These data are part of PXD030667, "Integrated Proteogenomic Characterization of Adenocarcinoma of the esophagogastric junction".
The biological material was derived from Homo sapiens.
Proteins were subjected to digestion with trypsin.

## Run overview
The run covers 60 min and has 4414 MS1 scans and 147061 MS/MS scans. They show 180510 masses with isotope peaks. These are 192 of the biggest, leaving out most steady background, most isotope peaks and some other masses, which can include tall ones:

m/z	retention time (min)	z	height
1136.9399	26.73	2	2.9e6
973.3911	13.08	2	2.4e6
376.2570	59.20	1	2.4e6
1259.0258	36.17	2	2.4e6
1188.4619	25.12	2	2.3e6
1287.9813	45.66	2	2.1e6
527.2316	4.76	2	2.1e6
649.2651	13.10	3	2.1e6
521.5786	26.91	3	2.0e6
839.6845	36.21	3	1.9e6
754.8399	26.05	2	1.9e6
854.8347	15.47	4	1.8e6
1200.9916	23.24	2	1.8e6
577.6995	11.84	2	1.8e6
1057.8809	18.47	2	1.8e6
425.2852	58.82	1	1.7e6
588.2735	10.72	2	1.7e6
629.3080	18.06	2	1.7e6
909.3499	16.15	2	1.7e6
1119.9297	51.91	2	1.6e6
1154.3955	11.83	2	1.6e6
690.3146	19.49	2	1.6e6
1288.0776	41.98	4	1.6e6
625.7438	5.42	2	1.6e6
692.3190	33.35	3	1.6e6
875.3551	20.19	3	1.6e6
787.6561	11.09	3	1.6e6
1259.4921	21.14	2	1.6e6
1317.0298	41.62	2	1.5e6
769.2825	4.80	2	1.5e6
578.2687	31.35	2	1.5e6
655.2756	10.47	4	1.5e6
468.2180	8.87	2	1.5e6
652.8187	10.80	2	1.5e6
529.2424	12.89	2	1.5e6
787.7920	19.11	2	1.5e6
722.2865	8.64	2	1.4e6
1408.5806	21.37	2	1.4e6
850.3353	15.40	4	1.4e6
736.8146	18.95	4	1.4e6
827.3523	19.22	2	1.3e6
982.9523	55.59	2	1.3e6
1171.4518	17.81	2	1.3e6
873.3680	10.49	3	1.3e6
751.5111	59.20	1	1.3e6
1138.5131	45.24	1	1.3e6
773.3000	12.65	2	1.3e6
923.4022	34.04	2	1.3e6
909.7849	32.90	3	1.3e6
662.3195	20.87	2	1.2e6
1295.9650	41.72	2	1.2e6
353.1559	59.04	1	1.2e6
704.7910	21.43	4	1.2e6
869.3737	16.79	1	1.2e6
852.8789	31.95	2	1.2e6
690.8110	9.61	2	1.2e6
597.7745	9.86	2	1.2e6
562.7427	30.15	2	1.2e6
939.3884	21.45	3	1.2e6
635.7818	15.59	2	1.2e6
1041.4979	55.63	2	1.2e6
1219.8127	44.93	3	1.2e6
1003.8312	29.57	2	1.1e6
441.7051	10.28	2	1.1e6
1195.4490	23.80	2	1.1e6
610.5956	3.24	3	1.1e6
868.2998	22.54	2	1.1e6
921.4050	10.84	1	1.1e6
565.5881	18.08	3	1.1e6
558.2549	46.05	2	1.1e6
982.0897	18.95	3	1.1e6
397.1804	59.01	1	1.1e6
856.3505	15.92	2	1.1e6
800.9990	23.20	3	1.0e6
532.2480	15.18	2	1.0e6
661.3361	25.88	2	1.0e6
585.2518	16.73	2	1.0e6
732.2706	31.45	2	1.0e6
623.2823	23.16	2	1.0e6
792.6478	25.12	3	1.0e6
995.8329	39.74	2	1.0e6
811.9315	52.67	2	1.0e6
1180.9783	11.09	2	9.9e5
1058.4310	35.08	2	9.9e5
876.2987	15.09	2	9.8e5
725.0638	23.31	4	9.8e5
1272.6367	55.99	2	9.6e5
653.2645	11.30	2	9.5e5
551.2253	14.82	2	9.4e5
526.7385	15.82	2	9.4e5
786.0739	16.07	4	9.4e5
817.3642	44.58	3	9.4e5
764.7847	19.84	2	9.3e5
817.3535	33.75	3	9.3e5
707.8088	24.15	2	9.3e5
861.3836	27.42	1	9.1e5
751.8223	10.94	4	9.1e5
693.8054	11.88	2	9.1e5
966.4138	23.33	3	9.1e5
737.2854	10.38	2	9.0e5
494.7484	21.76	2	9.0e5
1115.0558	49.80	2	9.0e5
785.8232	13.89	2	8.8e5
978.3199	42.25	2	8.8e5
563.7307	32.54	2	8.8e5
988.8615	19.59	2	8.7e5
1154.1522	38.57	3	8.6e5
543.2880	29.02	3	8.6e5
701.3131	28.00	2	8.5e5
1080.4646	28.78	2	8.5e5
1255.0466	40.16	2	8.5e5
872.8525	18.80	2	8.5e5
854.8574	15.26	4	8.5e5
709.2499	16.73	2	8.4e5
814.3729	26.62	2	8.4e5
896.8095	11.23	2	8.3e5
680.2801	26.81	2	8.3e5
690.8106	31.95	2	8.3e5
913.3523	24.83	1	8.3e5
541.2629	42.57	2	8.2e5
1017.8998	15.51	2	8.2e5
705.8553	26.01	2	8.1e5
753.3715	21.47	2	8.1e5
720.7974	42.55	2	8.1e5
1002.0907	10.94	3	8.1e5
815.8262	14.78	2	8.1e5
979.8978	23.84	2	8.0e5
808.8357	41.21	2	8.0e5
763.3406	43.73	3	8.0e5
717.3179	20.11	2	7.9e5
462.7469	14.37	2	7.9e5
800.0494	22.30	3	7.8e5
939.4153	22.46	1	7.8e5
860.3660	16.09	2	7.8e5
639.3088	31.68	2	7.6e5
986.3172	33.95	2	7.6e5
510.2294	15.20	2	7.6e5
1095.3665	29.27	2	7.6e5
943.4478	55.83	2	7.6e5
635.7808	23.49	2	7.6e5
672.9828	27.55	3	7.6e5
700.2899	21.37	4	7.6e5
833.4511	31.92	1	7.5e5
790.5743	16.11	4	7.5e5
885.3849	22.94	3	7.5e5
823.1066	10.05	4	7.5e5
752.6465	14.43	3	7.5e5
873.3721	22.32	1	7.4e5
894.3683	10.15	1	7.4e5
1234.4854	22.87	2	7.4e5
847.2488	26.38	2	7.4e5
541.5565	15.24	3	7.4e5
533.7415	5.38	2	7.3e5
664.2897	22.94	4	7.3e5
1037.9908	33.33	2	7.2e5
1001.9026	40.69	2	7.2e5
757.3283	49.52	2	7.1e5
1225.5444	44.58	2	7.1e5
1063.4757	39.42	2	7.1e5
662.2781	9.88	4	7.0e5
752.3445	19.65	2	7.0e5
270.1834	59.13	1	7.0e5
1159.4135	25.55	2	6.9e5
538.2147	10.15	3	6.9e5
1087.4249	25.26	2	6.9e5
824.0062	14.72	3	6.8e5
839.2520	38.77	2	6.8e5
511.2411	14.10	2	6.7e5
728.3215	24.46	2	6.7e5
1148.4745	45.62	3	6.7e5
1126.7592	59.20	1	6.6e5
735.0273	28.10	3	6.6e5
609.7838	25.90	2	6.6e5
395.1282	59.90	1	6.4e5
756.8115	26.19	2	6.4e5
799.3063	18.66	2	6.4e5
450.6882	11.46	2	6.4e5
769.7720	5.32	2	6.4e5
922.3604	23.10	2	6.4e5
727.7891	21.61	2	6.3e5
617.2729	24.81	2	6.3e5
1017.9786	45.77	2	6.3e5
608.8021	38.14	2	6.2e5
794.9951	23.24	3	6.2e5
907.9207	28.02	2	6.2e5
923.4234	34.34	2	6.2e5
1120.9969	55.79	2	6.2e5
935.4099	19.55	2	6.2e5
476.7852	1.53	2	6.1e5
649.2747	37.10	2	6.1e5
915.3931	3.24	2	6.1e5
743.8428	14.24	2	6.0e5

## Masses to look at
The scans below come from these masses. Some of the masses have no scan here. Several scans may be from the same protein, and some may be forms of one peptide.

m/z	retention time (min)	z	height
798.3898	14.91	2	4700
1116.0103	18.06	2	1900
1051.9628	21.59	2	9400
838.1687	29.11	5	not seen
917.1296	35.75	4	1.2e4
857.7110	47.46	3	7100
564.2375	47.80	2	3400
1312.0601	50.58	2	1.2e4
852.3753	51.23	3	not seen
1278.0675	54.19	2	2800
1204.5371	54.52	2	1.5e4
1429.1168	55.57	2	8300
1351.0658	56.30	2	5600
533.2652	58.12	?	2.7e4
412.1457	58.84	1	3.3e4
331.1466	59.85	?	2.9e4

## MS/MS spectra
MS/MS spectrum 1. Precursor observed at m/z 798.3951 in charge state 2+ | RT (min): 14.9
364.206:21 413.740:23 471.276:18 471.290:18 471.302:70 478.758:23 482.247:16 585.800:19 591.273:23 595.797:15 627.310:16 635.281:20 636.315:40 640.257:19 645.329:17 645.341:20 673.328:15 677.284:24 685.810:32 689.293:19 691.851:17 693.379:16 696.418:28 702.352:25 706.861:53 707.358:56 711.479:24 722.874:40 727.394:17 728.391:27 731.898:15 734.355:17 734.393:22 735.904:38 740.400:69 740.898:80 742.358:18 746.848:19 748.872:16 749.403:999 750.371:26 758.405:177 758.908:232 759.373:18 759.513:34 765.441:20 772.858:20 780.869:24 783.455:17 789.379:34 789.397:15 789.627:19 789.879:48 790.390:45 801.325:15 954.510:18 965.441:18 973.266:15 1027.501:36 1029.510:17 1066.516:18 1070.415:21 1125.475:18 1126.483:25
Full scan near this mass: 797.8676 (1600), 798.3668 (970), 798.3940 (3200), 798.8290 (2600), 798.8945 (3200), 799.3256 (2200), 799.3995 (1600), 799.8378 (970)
Interpretation: LITSEEERS(+79.97)PAKR 98%
Protein: TP53-binding protein 1 (TP53BP1, Q12888)
Interpreted peaks: parent-98^2+ at 749.403, y4 at 471.302, parent-17^2+ at 789.879, y11-98^2+ at 636.315, b9-98 at 1027.501, parent-18^2+ at 789.379, y6-98 at 696.418, b9 isotope at 1126.483, y9^2+ at 591.273, a6 at 645.341, y10-98^2+ at 585.800, b9 at 1125.475, y8-98 at 954.510, b6 at 673.328

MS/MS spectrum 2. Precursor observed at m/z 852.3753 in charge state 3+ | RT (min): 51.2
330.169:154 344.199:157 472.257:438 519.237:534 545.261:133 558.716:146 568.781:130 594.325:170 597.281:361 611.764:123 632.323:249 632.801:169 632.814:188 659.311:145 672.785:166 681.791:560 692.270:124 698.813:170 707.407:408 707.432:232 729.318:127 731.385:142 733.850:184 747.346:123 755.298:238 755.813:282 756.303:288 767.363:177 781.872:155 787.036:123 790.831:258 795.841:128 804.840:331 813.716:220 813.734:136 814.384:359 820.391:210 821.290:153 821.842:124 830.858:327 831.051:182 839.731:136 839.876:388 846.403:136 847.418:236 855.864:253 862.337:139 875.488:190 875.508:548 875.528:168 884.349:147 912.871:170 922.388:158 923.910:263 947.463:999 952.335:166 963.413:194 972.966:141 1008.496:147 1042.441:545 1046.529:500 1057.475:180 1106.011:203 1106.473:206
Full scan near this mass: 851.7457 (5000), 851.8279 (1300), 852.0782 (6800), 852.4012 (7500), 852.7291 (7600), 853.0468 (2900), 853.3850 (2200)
Interpretation: MVIQGPSS(+79.97)PQGEAM(+15.99)VTDVLEDQK 65% / MVIQGPS(+79.97)SPQGEAM(+15.99)VTDVLEDQK 25%
Protein: TP53-binding protein 1 (TP53BP1, Q12888)
Interpreted peaks (best match): y8 at 947.463, y19^2+ at 1042.441, y4 at 519.237, y9 at 1046.529, b4 at 472.257, y10^2+ at 597.281, y5 at 632.323, y20^2+ at 1106.473, parent-64^3+ at 831.051, y20-98^2+ at 1057.475, y11^2+ at 632.801, b3 at 344.199, y6 at 731.385

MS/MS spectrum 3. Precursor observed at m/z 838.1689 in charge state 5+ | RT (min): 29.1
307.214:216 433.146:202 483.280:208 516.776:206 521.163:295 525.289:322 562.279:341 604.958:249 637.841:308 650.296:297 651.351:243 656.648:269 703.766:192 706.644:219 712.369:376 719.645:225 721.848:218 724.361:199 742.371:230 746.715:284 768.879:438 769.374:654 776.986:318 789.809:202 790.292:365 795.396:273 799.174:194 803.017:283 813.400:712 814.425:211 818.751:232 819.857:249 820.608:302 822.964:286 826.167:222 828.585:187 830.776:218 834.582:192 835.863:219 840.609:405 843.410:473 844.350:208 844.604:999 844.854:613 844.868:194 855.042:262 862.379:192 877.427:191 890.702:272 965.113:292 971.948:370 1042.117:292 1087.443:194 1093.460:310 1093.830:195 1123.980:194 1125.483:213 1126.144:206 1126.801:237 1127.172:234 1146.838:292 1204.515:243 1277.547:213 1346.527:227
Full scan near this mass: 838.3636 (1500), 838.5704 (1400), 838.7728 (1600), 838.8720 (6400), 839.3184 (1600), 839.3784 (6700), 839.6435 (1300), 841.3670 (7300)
Interpretation: GSGEKPVSAPGDDTESLHS(+79.97)QGEEEFDM(+15.99)PQPPHGHVLHR 20% / GSGEKPVSAPGDDTES(+79.97)LHSQGEEEFDM(+15.99)PQPPHGHVLHR 20% / GSGEKPVSAPGDDT(+79.97)ESLHSQGEEEFDM(+15.99)PQPPHGHVLHR 15%
Protein: TP53-binding protein 1 (TP53BP1, Q12888), if the peptide is right
Interpreted peaks (best match): b9 at 813.400, y13^2+ at 768.879, y9^2+ at 525.289, y11^2+ at 637.841, b9-18 at 795.396, y15^3+ at 604.958, b8 at 742.371, y29^3+ at 1125.483, y9-17^2+ at 516.776, b8-18 at 724.361, parent-18^5+ at 834.582

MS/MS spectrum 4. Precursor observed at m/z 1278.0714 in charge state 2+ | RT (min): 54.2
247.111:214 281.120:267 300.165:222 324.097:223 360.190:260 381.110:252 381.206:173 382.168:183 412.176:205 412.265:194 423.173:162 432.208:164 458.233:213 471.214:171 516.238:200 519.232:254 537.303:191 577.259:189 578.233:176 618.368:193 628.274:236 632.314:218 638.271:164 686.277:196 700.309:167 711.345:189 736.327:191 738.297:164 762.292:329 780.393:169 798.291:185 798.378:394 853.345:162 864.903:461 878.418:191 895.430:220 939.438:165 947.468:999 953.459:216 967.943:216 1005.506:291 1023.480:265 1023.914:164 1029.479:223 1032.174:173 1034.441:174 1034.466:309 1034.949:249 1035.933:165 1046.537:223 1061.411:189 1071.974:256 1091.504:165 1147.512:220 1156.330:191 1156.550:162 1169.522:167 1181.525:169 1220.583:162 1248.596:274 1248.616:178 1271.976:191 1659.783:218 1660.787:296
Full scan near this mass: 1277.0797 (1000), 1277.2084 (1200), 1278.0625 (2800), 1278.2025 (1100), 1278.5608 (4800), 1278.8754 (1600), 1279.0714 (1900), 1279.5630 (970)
Interpretation: M(+15.99)VIQGPSS(+79.97)PQGEAMVTDVLEDQK 75% / M(+15.99)VIQGPS(+79.97)SPQGEAMVTDVLEDQK 20%
Protein: TP53-binding protein 1 (TP53BP1, Q12888)
Interpreted peaks (best match): y8 at 947.468, y16-98^2+ at 864.903, b8-98 at 798.378, y15 isotope at 1660.787, b10-98 at 1023.480, b3 at 360.190, y4 at 519.232, y19^2+ isotope at 1034.949, y9 at 1046.537, b9-98 at 895.430, y5 at 632.314, y15 at 1659.783, b2 at 247.111, b7-18 at 711.345, y11 at 1248.616, y19^2+ at 1034.441

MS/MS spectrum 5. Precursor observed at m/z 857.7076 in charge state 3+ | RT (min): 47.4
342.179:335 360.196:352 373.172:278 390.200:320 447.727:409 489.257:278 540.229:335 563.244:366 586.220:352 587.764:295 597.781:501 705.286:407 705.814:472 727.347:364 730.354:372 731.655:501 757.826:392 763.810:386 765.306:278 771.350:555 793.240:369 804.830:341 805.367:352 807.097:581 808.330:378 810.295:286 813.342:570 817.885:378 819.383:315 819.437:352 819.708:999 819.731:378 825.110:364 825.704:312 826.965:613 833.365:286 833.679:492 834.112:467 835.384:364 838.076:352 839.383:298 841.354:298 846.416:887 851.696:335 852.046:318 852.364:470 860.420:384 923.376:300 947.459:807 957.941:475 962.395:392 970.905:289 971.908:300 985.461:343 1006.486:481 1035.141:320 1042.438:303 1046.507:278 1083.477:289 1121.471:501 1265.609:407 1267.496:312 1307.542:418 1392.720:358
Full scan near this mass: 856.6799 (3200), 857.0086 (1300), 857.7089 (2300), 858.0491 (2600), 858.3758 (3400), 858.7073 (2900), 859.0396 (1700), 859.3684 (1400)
Interpretation: M(+15.99)VIQGPSS(+79.97)PQGEAM(+15.99)VTDVLEDQK 70% / M(+15.99)VIQGPS(+79.97)SPQGEAM(+15.99)VTDVLEDQK 20%
Protein: TP53-binding protein 1 (TP53BP1, Q12888)
Interpreted peaks (best match): y7 at 846.416, y8 at 947.459, b10 at 1121.471, b12 at 1307.542, b3 at 360.196, b3-18 at 342.179, y3 at 390.200, parent-17^3+ at 852.046, y19^2+ at 1042.438, y3-17 at 373.172

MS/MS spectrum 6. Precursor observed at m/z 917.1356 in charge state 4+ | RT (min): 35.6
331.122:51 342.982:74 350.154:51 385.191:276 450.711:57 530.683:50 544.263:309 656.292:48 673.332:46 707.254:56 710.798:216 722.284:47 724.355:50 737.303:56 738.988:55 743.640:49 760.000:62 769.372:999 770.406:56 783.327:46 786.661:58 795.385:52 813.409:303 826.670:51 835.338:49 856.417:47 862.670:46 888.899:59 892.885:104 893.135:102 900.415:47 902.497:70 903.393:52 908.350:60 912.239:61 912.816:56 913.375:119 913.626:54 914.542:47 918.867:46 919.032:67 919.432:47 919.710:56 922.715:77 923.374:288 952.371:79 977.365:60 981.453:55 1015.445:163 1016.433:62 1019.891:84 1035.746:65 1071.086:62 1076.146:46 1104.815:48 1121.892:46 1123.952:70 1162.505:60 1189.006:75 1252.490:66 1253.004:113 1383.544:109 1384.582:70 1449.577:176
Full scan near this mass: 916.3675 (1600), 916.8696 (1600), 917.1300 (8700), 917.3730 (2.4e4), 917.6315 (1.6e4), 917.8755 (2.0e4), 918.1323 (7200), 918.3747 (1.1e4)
Interpretation: GSGEKPVSAPGDDTESLHS(+79.97)QGEEEFDMPQPPHGH 65% / GSGEKPVSAPGDDTES(+79.97)LHSQGEEEFDMPQPPHGH 15% / GSGEKPVSAPGDDT(+79.97)ESLHSQGEEEFDMPQPPHGH 10%
Protein: TP53-binding protein 1 (TP53BP1, Q12888)
Interpreted peaks (best match): y7 at 769.372, y5 at 544.263, b9 at 813.409, y7^2+ at 385.191, y12^2+ at 710.798, y9 at 1015.445, b26^2+ at 1383.544, y17^2+ at 1019.891, b26^3+ at 922.715, b24^2+ at 1252.490, y10 at 1162.505, y8^2+ at 450.711, b20-98^2+ at 981.453, b9-18 at 795.385, b4 at 331.122, y3 at 350.154, b8-18 at 724.355, b24^3+ at 835.338, y8 at 900.415

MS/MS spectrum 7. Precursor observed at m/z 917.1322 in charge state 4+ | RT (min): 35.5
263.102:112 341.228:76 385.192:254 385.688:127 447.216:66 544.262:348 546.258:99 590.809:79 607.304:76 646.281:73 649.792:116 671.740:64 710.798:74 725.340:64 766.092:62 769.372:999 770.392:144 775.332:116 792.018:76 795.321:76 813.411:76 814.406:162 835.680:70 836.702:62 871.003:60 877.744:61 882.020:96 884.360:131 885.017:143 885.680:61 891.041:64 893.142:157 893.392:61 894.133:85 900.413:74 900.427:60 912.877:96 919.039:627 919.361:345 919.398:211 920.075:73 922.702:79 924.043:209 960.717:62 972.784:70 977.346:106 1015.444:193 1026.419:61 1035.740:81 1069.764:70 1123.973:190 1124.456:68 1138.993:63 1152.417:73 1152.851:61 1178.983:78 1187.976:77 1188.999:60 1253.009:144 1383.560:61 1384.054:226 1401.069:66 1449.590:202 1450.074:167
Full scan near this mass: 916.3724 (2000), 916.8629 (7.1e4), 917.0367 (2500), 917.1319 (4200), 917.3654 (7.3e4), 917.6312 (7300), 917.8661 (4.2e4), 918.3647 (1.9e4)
Interpretation: GSGEKPVSAPGDDTESLHS(+79.97)QGEEEFDMPQPPHGH 40% / GSGEKPVSAPGDDTES(+79.97)LHSQGEEEFDMPQPPHGH 35% / GSGEKPVSAPGDDT(+79.97)ESLHSQGEEEFDMPQPPHGH 10%
Protein: TP53-binding protein 1 (TP53BP1, Q12888)
Interpreted peaks (best match): y7 at 769.372, y5 at 544.262, y24^3+ at 919.361, y7^2+ at 385.192, y9 at 1015.444, b25^3+ at 884.360, b14^2+ at 649.792, y13^2+ at 775.332, int. FD at 263.102, parent-17^4+ at 912.877, b26^3+ at 922.702, b23-18^2+ at 1178.983, b23^2+ at 1187.976, b9 at 813.411, y14-17^2+ at 795.321, y8 at 900.413, y12^2+ at 710.798, y11^2+ at 646.281, y29^3+ at 1069.764, y4 at 447.216, b8-17 at 725.340, b23-98^2+ at 1138.993, b26^2+ at 1383.560

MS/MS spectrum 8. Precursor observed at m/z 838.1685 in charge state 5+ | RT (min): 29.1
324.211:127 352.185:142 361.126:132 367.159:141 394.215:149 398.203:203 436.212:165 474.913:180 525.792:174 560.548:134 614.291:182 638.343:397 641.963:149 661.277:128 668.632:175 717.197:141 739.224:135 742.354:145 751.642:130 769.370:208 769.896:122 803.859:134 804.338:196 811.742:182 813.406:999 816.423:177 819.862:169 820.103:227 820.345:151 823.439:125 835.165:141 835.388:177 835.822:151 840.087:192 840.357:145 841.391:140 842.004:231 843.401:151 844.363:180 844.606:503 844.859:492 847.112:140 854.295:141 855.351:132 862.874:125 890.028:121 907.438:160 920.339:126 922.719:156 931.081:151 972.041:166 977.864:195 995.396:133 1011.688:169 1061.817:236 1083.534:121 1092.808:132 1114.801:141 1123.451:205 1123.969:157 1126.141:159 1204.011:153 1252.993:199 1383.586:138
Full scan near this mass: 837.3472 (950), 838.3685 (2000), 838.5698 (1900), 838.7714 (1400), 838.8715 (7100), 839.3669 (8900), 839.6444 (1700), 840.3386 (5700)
Interpretation: GSGEKPVSAPGDDTESLHS(+79.97)QGEEEFDM(+15.99)PQPPHGHVLHR 20% / GSGEKPVSAPGDDTES(+79.97)LHSQGEEEFDM(+15.99)PQPPHGHVLHR 20% / GSGEKPVSAPGDDT(+79.97)ESLHSQGEEEFDM(+15.99)PQPPHGHVLHR 10% / GSGEKPVS(+79.97)APGDDTESLHSQGEEEFDM(+15.99)PQPPHGHVLHR 5%
Protein: TP53-binding protein 1 (TP53BP1, Q12888), if the peptide is right
Interpreted peaks (best match): b9 at 813.406, b22^2+ at 1123.451, b9-18^2+ at 398.203, b26^3+ at 922.719

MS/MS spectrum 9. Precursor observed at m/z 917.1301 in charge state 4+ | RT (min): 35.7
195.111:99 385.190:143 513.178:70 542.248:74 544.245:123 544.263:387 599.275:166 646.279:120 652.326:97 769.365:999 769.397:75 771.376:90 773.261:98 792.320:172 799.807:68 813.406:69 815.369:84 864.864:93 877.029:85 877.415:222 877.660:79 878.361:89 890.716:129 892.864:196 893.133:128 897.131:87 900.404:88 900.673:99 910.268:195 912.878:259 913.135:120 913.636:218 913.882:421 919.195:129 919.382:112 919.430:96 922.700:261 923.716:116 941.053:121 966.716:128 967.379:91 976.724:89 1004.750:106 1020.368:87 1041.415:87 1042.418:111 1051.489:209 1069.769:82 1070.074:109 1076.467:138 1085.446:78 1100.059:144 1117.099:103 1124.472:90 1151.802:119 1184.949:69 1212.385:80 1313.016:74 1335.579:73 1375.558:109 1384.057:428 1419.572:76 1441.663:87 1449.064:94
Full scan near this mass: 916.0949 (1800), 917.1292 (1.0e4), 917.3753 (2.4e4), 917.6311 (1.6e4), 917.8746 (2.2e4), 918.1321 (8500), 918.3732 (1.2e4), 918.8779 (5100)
Interpretation: GSGEKPVSAPGDDTESLHS(+79.97)QGEEEFDMPQPPHGH 20% / GSGEKPVSAPGDDTES(+79.97)LHSQGEEEFDMPQPPHGH 20% / GSGEKPVSAPGDDT(+79.97)ESLHSQGEEEFDMPQPPHGH 10%
Protein: TP53-binding protein 1 (TP53BP1, Q12888), if the peptide is right
Interpreted peaks (best match): y7 at 769.365, y5 at 544.263, b26^3+ at 922.700, parent-17^4+ at 912.878, b23^3+ at 792.320, b13^2+ at 599.275, y7^2+ at 385.190, y11^2+ at 646.279, parent-17^4+ isotope at 913.135, b32^3+ at 1151.802, b27^2+ at 1449.064, y8 at 900.404, b29^3+ at 1041.415, y29^3+ at 1069.769, b9 at 813.406

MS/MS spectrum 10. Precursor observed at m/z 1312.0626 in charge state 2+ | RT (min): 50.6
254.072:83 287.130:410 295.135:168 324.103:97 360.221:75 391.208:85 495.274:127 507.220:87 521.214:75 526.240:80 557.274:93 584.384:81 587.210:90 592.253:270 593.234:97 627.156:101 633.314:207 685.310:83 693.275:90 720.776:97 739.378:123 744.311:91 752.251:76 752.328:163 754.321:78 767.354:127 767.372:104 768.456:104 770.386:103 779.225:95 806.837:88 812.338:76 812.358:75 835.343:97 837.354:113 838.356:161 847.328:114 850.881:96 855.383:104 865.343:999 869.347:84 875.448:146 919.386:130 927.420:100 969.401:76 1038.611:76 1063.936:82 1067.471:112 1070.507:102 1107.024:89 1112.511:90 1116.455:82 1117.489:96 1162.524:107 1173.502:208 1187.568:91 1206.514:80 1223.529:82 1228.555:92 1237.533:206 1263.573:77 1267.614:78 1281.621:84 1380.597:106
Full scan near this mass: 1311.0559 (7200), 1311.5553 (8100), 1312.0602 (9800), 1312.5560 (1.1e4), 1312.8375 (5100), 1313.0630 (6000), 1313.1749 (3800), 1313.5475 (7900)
Interpretation: RSDS(+79.97)PEIPFQAAAGPSDGLDASSPGN 65% / RS(+79.97)DSPEIPFQAAAGPSDGLDASSPGN 15%
Protein: TP53-binding protein 1 (TP53BP1, Q12888), if the peptide is right
Interpreted peaks (best match): b7 at 865.343, y3 at 287.130, y13 at 1173.502, b10 at 1237.533, b7-18 at 847.328, b16-18^2+ at 837.354, b7-98 at 767.372, b12-98 at 1281.621, y12 at 1116.455, b14^2+ at 754.321, b6 at 752.251

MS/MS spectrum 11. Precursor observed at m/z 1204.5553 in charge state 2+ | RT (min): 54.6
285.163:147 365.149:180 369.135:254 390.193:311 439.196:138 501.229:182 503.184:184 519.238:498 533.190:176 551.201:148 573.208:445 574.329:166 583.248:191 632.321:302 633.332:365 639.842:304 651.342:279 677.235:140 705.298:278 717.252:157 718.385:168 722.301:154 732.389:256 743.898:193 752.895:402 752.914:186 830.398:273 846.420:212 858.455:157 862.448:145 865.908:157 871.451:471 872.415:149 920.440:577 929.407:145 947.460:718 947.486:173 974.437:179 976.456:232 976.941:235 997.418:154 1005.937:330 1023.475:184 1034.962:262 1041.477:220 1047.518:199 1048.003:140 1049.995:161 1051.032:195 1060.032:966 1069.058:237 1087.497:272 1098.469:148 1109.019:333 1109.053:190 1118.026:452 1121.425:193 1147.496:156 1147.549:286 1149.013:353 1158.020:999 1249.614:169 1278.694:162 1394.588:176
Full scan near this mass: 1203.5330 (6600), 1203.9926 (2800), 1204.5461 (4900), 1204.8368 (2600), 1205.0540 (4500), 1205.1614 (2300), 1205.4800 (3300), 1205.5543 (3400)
Interpretation: VIQGPSS(+79.97)PQGEAMVTDVLEDQK 75% / VIQGPS(+79.97)SPQGEAMVTDVLEDQK 15%
Protein: TP53-binding protein 1 (TP53BP1, Q12888)
Interpreted peaks (best match): y8 at 947.460, y4 at 519.238, y18^2+ at 1005.937, y3 at 390.193, y5 at 632.321, b7-98 at 651.342, y15^2+ at 830.398, y7 at 846.420, y4-18 at 501.229, b9 at 974.437, y18-17^2+ at 997.418, y20^2+ at 1098.469

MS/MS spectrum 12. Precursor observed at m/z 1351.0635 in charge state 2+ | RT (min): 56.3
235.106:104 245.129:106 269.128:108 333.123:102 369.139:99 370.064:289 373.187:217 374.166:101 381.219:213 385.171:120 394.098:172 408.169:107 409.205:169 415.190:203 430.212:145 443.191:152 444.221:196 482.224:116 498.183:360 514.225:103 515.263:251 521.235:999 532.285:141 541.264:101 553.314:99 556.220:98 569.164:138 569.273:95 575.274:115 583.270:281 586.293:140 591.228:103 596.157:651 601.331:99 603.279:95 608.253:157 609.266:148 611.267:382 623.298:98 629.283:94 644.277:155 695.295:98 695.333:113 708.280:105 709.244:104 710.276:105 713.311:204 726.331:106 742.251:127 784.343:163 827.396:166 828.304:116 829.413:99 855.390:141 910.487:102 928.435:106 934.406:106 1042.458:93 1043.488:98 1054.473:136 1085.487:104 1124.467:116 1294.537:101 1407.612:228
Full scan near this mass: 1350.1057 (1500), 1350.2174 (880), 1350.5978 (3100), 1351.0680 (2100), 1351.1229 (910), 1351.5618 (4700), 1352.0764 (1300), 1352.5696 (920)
Interpretation: SDS(+79.97)PEIPFQAAAGPSDGLDASSPGNSF 55% / S(+79.97)DSPEIPFQAAAGPSDGLDASSPGNSF 30%
Protein: TP53-binding protein 1 (TP53BP1, Q12888)
Interpreted peaks (best match): y5 at 521.235, b5 at 596.157, b6-98 at 611.267, b5-98 at 498.183, b3 at 370.064, int. PFQAA at 515.263, y15 at 1407.612, int. PFQ at 373.187, int. PFQA at 444.221, int. S(+79.97)PE at 394.098, b8-98 at 855.390, y2-18 at 235.106, b6 at 709.244, b12 at 1294.537, b4-98 at 369.139, y7 at 695.295

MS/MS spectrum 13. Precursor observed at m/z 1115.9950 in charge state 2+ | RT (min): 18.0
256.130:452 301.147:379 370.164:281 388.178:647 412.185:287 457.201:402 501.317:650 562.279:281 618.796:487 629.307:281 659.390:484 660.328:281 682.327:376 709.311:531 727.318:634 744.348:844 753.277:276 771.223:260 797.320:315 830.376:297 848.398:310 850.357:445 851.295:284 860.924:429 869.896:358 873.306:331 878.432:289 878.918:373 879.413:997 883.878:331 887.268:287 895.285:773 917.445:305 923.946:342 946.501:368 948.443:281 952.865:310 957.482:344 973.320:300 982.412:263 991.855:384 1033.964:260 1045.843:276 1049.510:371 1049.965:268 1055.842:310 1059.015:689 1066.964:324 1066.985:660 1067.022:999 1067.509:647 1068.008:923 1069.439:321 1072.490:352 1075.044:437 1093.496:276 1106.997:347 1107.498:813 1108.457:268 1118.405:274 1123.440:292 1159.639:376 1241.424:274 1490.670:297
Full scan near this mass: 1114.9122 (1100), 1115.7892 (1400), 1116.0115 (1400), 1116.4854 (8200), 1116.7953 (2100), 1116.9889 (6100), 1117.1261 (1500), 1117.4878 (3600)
Interpretation: SNVSSPATPTASSSSSTT(+79.97)PTRK 50% / SNVSSPATPTASSSSS(+79.97)TTPTRK 15% / SNVSSPATPTASSSS(+79.97)STTPTRK 10% / SNVSSPATPTASSSSST(+79.97)TPTRK 5%
Protein: TP53-binding protein 1 (TP53BP1, Q12888), if the peptide is right
Interpreted peaks (best match): parent-98^2+ at 1067.022, b8 at 744.348, parent-17^2+ at 1107.498, y4 at 501.317, b4 at 388.178, b8-17 at 727.318, b5-18 at 457.201, b3 at 301.147, y5 at 682.327, y17^2+ at 878.918, y9-98 at 946.501, y17-18^2+ at 869.896, y21^2+ at 1072.490, parent-18^2+ at 1106.997, y16^2+ at 830.376, b4-18 at 370.164, b21-18^2+ at 1033.964

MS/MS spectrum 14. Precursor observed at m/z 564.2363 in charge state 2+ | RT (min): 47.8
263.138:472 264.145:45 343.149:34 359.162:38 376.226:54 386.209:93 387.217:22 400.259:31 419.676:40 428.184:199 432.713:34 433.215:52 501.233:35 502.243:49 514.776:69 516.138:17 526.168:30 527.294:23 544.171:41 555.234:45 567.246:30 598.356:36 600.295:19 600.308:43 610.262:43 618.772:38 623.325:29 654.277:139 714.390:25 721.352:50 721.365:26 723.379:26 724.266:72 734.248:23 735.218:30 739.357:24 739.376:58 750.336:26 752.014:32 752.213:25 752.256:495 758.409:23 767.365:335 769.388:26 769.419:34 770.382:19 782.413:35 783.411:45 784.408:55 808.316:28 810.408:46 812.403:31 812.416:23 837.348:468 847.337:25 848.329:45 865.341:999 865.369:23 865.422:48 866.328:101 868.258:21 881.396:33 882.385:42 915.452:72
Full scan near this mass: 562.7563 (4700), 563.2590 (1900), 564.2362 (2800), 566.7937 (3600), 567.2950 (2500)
Interpretation: RSDS(+79.97)PEIPF 98%
Protein: TP53-binding protein 1 (TP53BP1, Q12888)
Interpreted peaks: b7 at 865.341, b6 at 752.256, y2 at 263.138, a7 at 837.348, b7-98 at 767.365, b4-98 at 428.184, b6-98 at 654.277, y7-18 at 866.328, a6 at 724.266, y3 at 376.226, b7-17 at 848.329, parent-18^2+ at 555.234, b3 at 359.162, b8-98^2+ at 432.713, b4 at 526.168, b7-18 at 847.337, b6-18 at 734.248

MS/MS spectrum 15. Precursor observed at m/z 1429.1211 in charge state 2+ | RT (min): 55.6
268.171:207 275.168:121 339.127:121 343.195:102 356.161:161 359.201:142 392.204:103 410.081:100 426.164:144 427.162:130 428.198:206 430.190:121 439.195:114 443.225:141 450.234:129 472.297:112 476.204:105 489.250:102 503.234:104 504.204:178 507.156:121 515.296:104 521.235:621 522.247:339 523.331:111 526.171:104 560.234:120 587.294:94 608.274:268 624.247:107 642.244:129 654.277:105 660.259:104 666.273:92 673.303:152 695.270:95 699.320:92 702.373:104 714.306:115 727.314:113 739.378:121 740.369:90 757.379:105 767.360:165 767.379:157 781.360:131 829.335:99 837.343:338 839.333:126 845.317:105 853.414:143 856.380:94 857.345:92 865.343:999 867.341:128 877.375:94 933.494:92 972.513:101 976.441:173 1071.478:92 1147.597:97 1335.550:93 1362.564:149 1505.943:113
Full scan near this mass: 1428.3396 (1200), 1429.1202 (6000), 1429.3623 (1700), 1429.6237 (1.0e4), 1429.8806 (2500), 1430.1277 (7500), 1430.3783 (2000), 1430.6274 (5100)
Interpretation: RSDS(+79.97)PEIPFQAAAGPSDGLDASSPGNSF 45% / RS(+79.97)DSPEIPFQAAAGPSDGLDASSPGNSF 10%
Protein: TP53-binding protein 1 (TP53BP1, Q12888), if the peptide is right
Interpreted peaks (best match): b7 at 865.343, y5 at 521.235, y6 at 608.274, y5-17 at 504.204, y10-18 at 976.441, b7-98 at 767.360, b12-17 at 1362.564, b6-98 at 654.277, y5-18 at 503.234, b4 at 526.171

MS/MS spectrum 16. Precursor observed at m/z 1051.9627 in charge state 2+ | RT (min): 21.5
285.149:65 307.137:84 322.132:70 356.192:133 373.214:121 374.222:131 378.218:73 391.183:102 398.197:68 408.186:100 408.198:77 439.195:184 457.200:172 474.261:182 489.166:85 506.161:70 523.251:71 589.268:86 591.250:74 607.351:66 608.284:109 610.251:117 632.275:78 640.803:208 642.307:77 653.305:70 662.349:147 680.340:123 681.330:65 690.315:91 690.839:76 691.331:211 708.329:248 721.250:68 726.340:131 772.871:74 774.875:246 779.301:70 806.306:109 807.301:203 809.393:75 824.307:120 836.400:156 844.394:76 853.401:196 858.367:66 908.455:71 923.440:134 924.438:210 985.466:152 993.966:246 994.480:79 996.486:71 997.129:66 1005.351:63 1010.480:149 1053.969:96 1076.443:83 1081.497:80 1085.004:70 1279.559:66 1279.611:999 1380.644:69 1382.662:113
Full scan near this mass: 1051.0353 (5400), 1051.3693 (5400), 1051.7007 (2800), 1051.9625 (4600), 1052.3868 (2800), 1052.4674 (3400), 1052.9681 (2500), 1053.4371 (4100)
Interpretation: SNVSS(+79.97)PATPTASSSSSTTPTR 95%
Protein: TP53-binding protein 1 (TP53BP1, Q12888)
Interpreted peaks: y13 at 1279.611, y16^2+ at 774.875, b10-98 at 924.438, y4 at 474.261, b5-98 at 457.200, y8 at 836.400, y10 at 1010.480, y6 at 662.349, y9 at 923.440, y3-17 at 356.192, y15^2+ at 726.340, y3 at 373.214, b8 at 824.307, b8-18 at 806.306, y11 at 1081.497, y14^2+ at 690.839, y17-98^2+ at 809.393, y14 at 1380.644, y17^2+ at 858.367

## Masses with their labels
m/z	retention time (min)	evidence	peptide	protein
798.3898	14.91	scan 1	LITSEEERS(+79.97)PAKR	TP53BP1
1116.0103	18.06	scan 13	SNVSSPATPTASSSSSTT(+79.97)PTRK (only a guess)	TP53BP1, if the peptide is right
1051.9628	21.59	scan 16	SNVSS(+79.97)PATPTASSSSSTTPTR	TP53BP1
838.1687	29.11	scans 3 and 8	GSGEKPVSAPGDDTESLHS(+79.97)QGEEEFDM(+15.99)PQPPHGHVLHR (only a guess)	TP53BP1, if the peptide is right
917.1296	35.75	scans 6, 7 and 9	GSGEKPVSAPGDDTESLHS(+79.97)QGEEEFDMPQPPHGH (site uncertain)	TP53BP1
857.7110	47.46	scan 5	M(+15.99)VIQGPSS(+79.97)PQGEAM(+15.99)VTDVLEDQK (site uncertain)	TP53BP1
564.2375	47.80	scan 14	RSDS(+79.97)PEIPF	TP53BP1
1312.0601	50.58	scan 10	RSDS(+79.97)PEIPFQAAAGPSDGLDASSPGN (uncertain)	TP53BP1, if the peptide is right
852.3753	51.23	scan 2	MVIQGPSS(+79.97)PQGEAM(+15.99)VTDVLEDQK (site uncertain)	TP53BP1
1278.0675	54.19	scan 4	M(+15.99)VIQGPSS(+79.97)PQGEAMVTDVLEDQK (site uncertain)	TP53BP1
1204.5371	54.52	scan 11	VIQGPSS(+79.97)PQGEAMVTDVLEDQK (site uncertain)	TP53BP1
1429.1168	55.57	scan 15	RSDS(+79.97)PEIPFQAAAGPSDGLDASSPGNSF (only a guess)	TP53BP1, if the peptide is right
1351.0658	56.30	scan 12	SDS(+79.97)PEIPFQAAAGPSDGLDASSPGNSF (site uncertain)	TP53BP1
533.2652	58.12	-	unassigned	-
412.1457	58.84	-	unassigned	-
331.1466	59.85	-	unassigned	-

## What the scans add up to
- Scans 1, 2, 4, 5, 6, 7, 11, 12, 14 and 16: 7 peptides of TP53-binding protein 1 (TP53BP1, Q12888). These scans cover residues 1107-1129, 1201-1234, 1459-1486, 1631-1651 and 1670-1682 of its 1972 residues. Scans 3, 8, 9, 10, 13 and 15 may belong here too.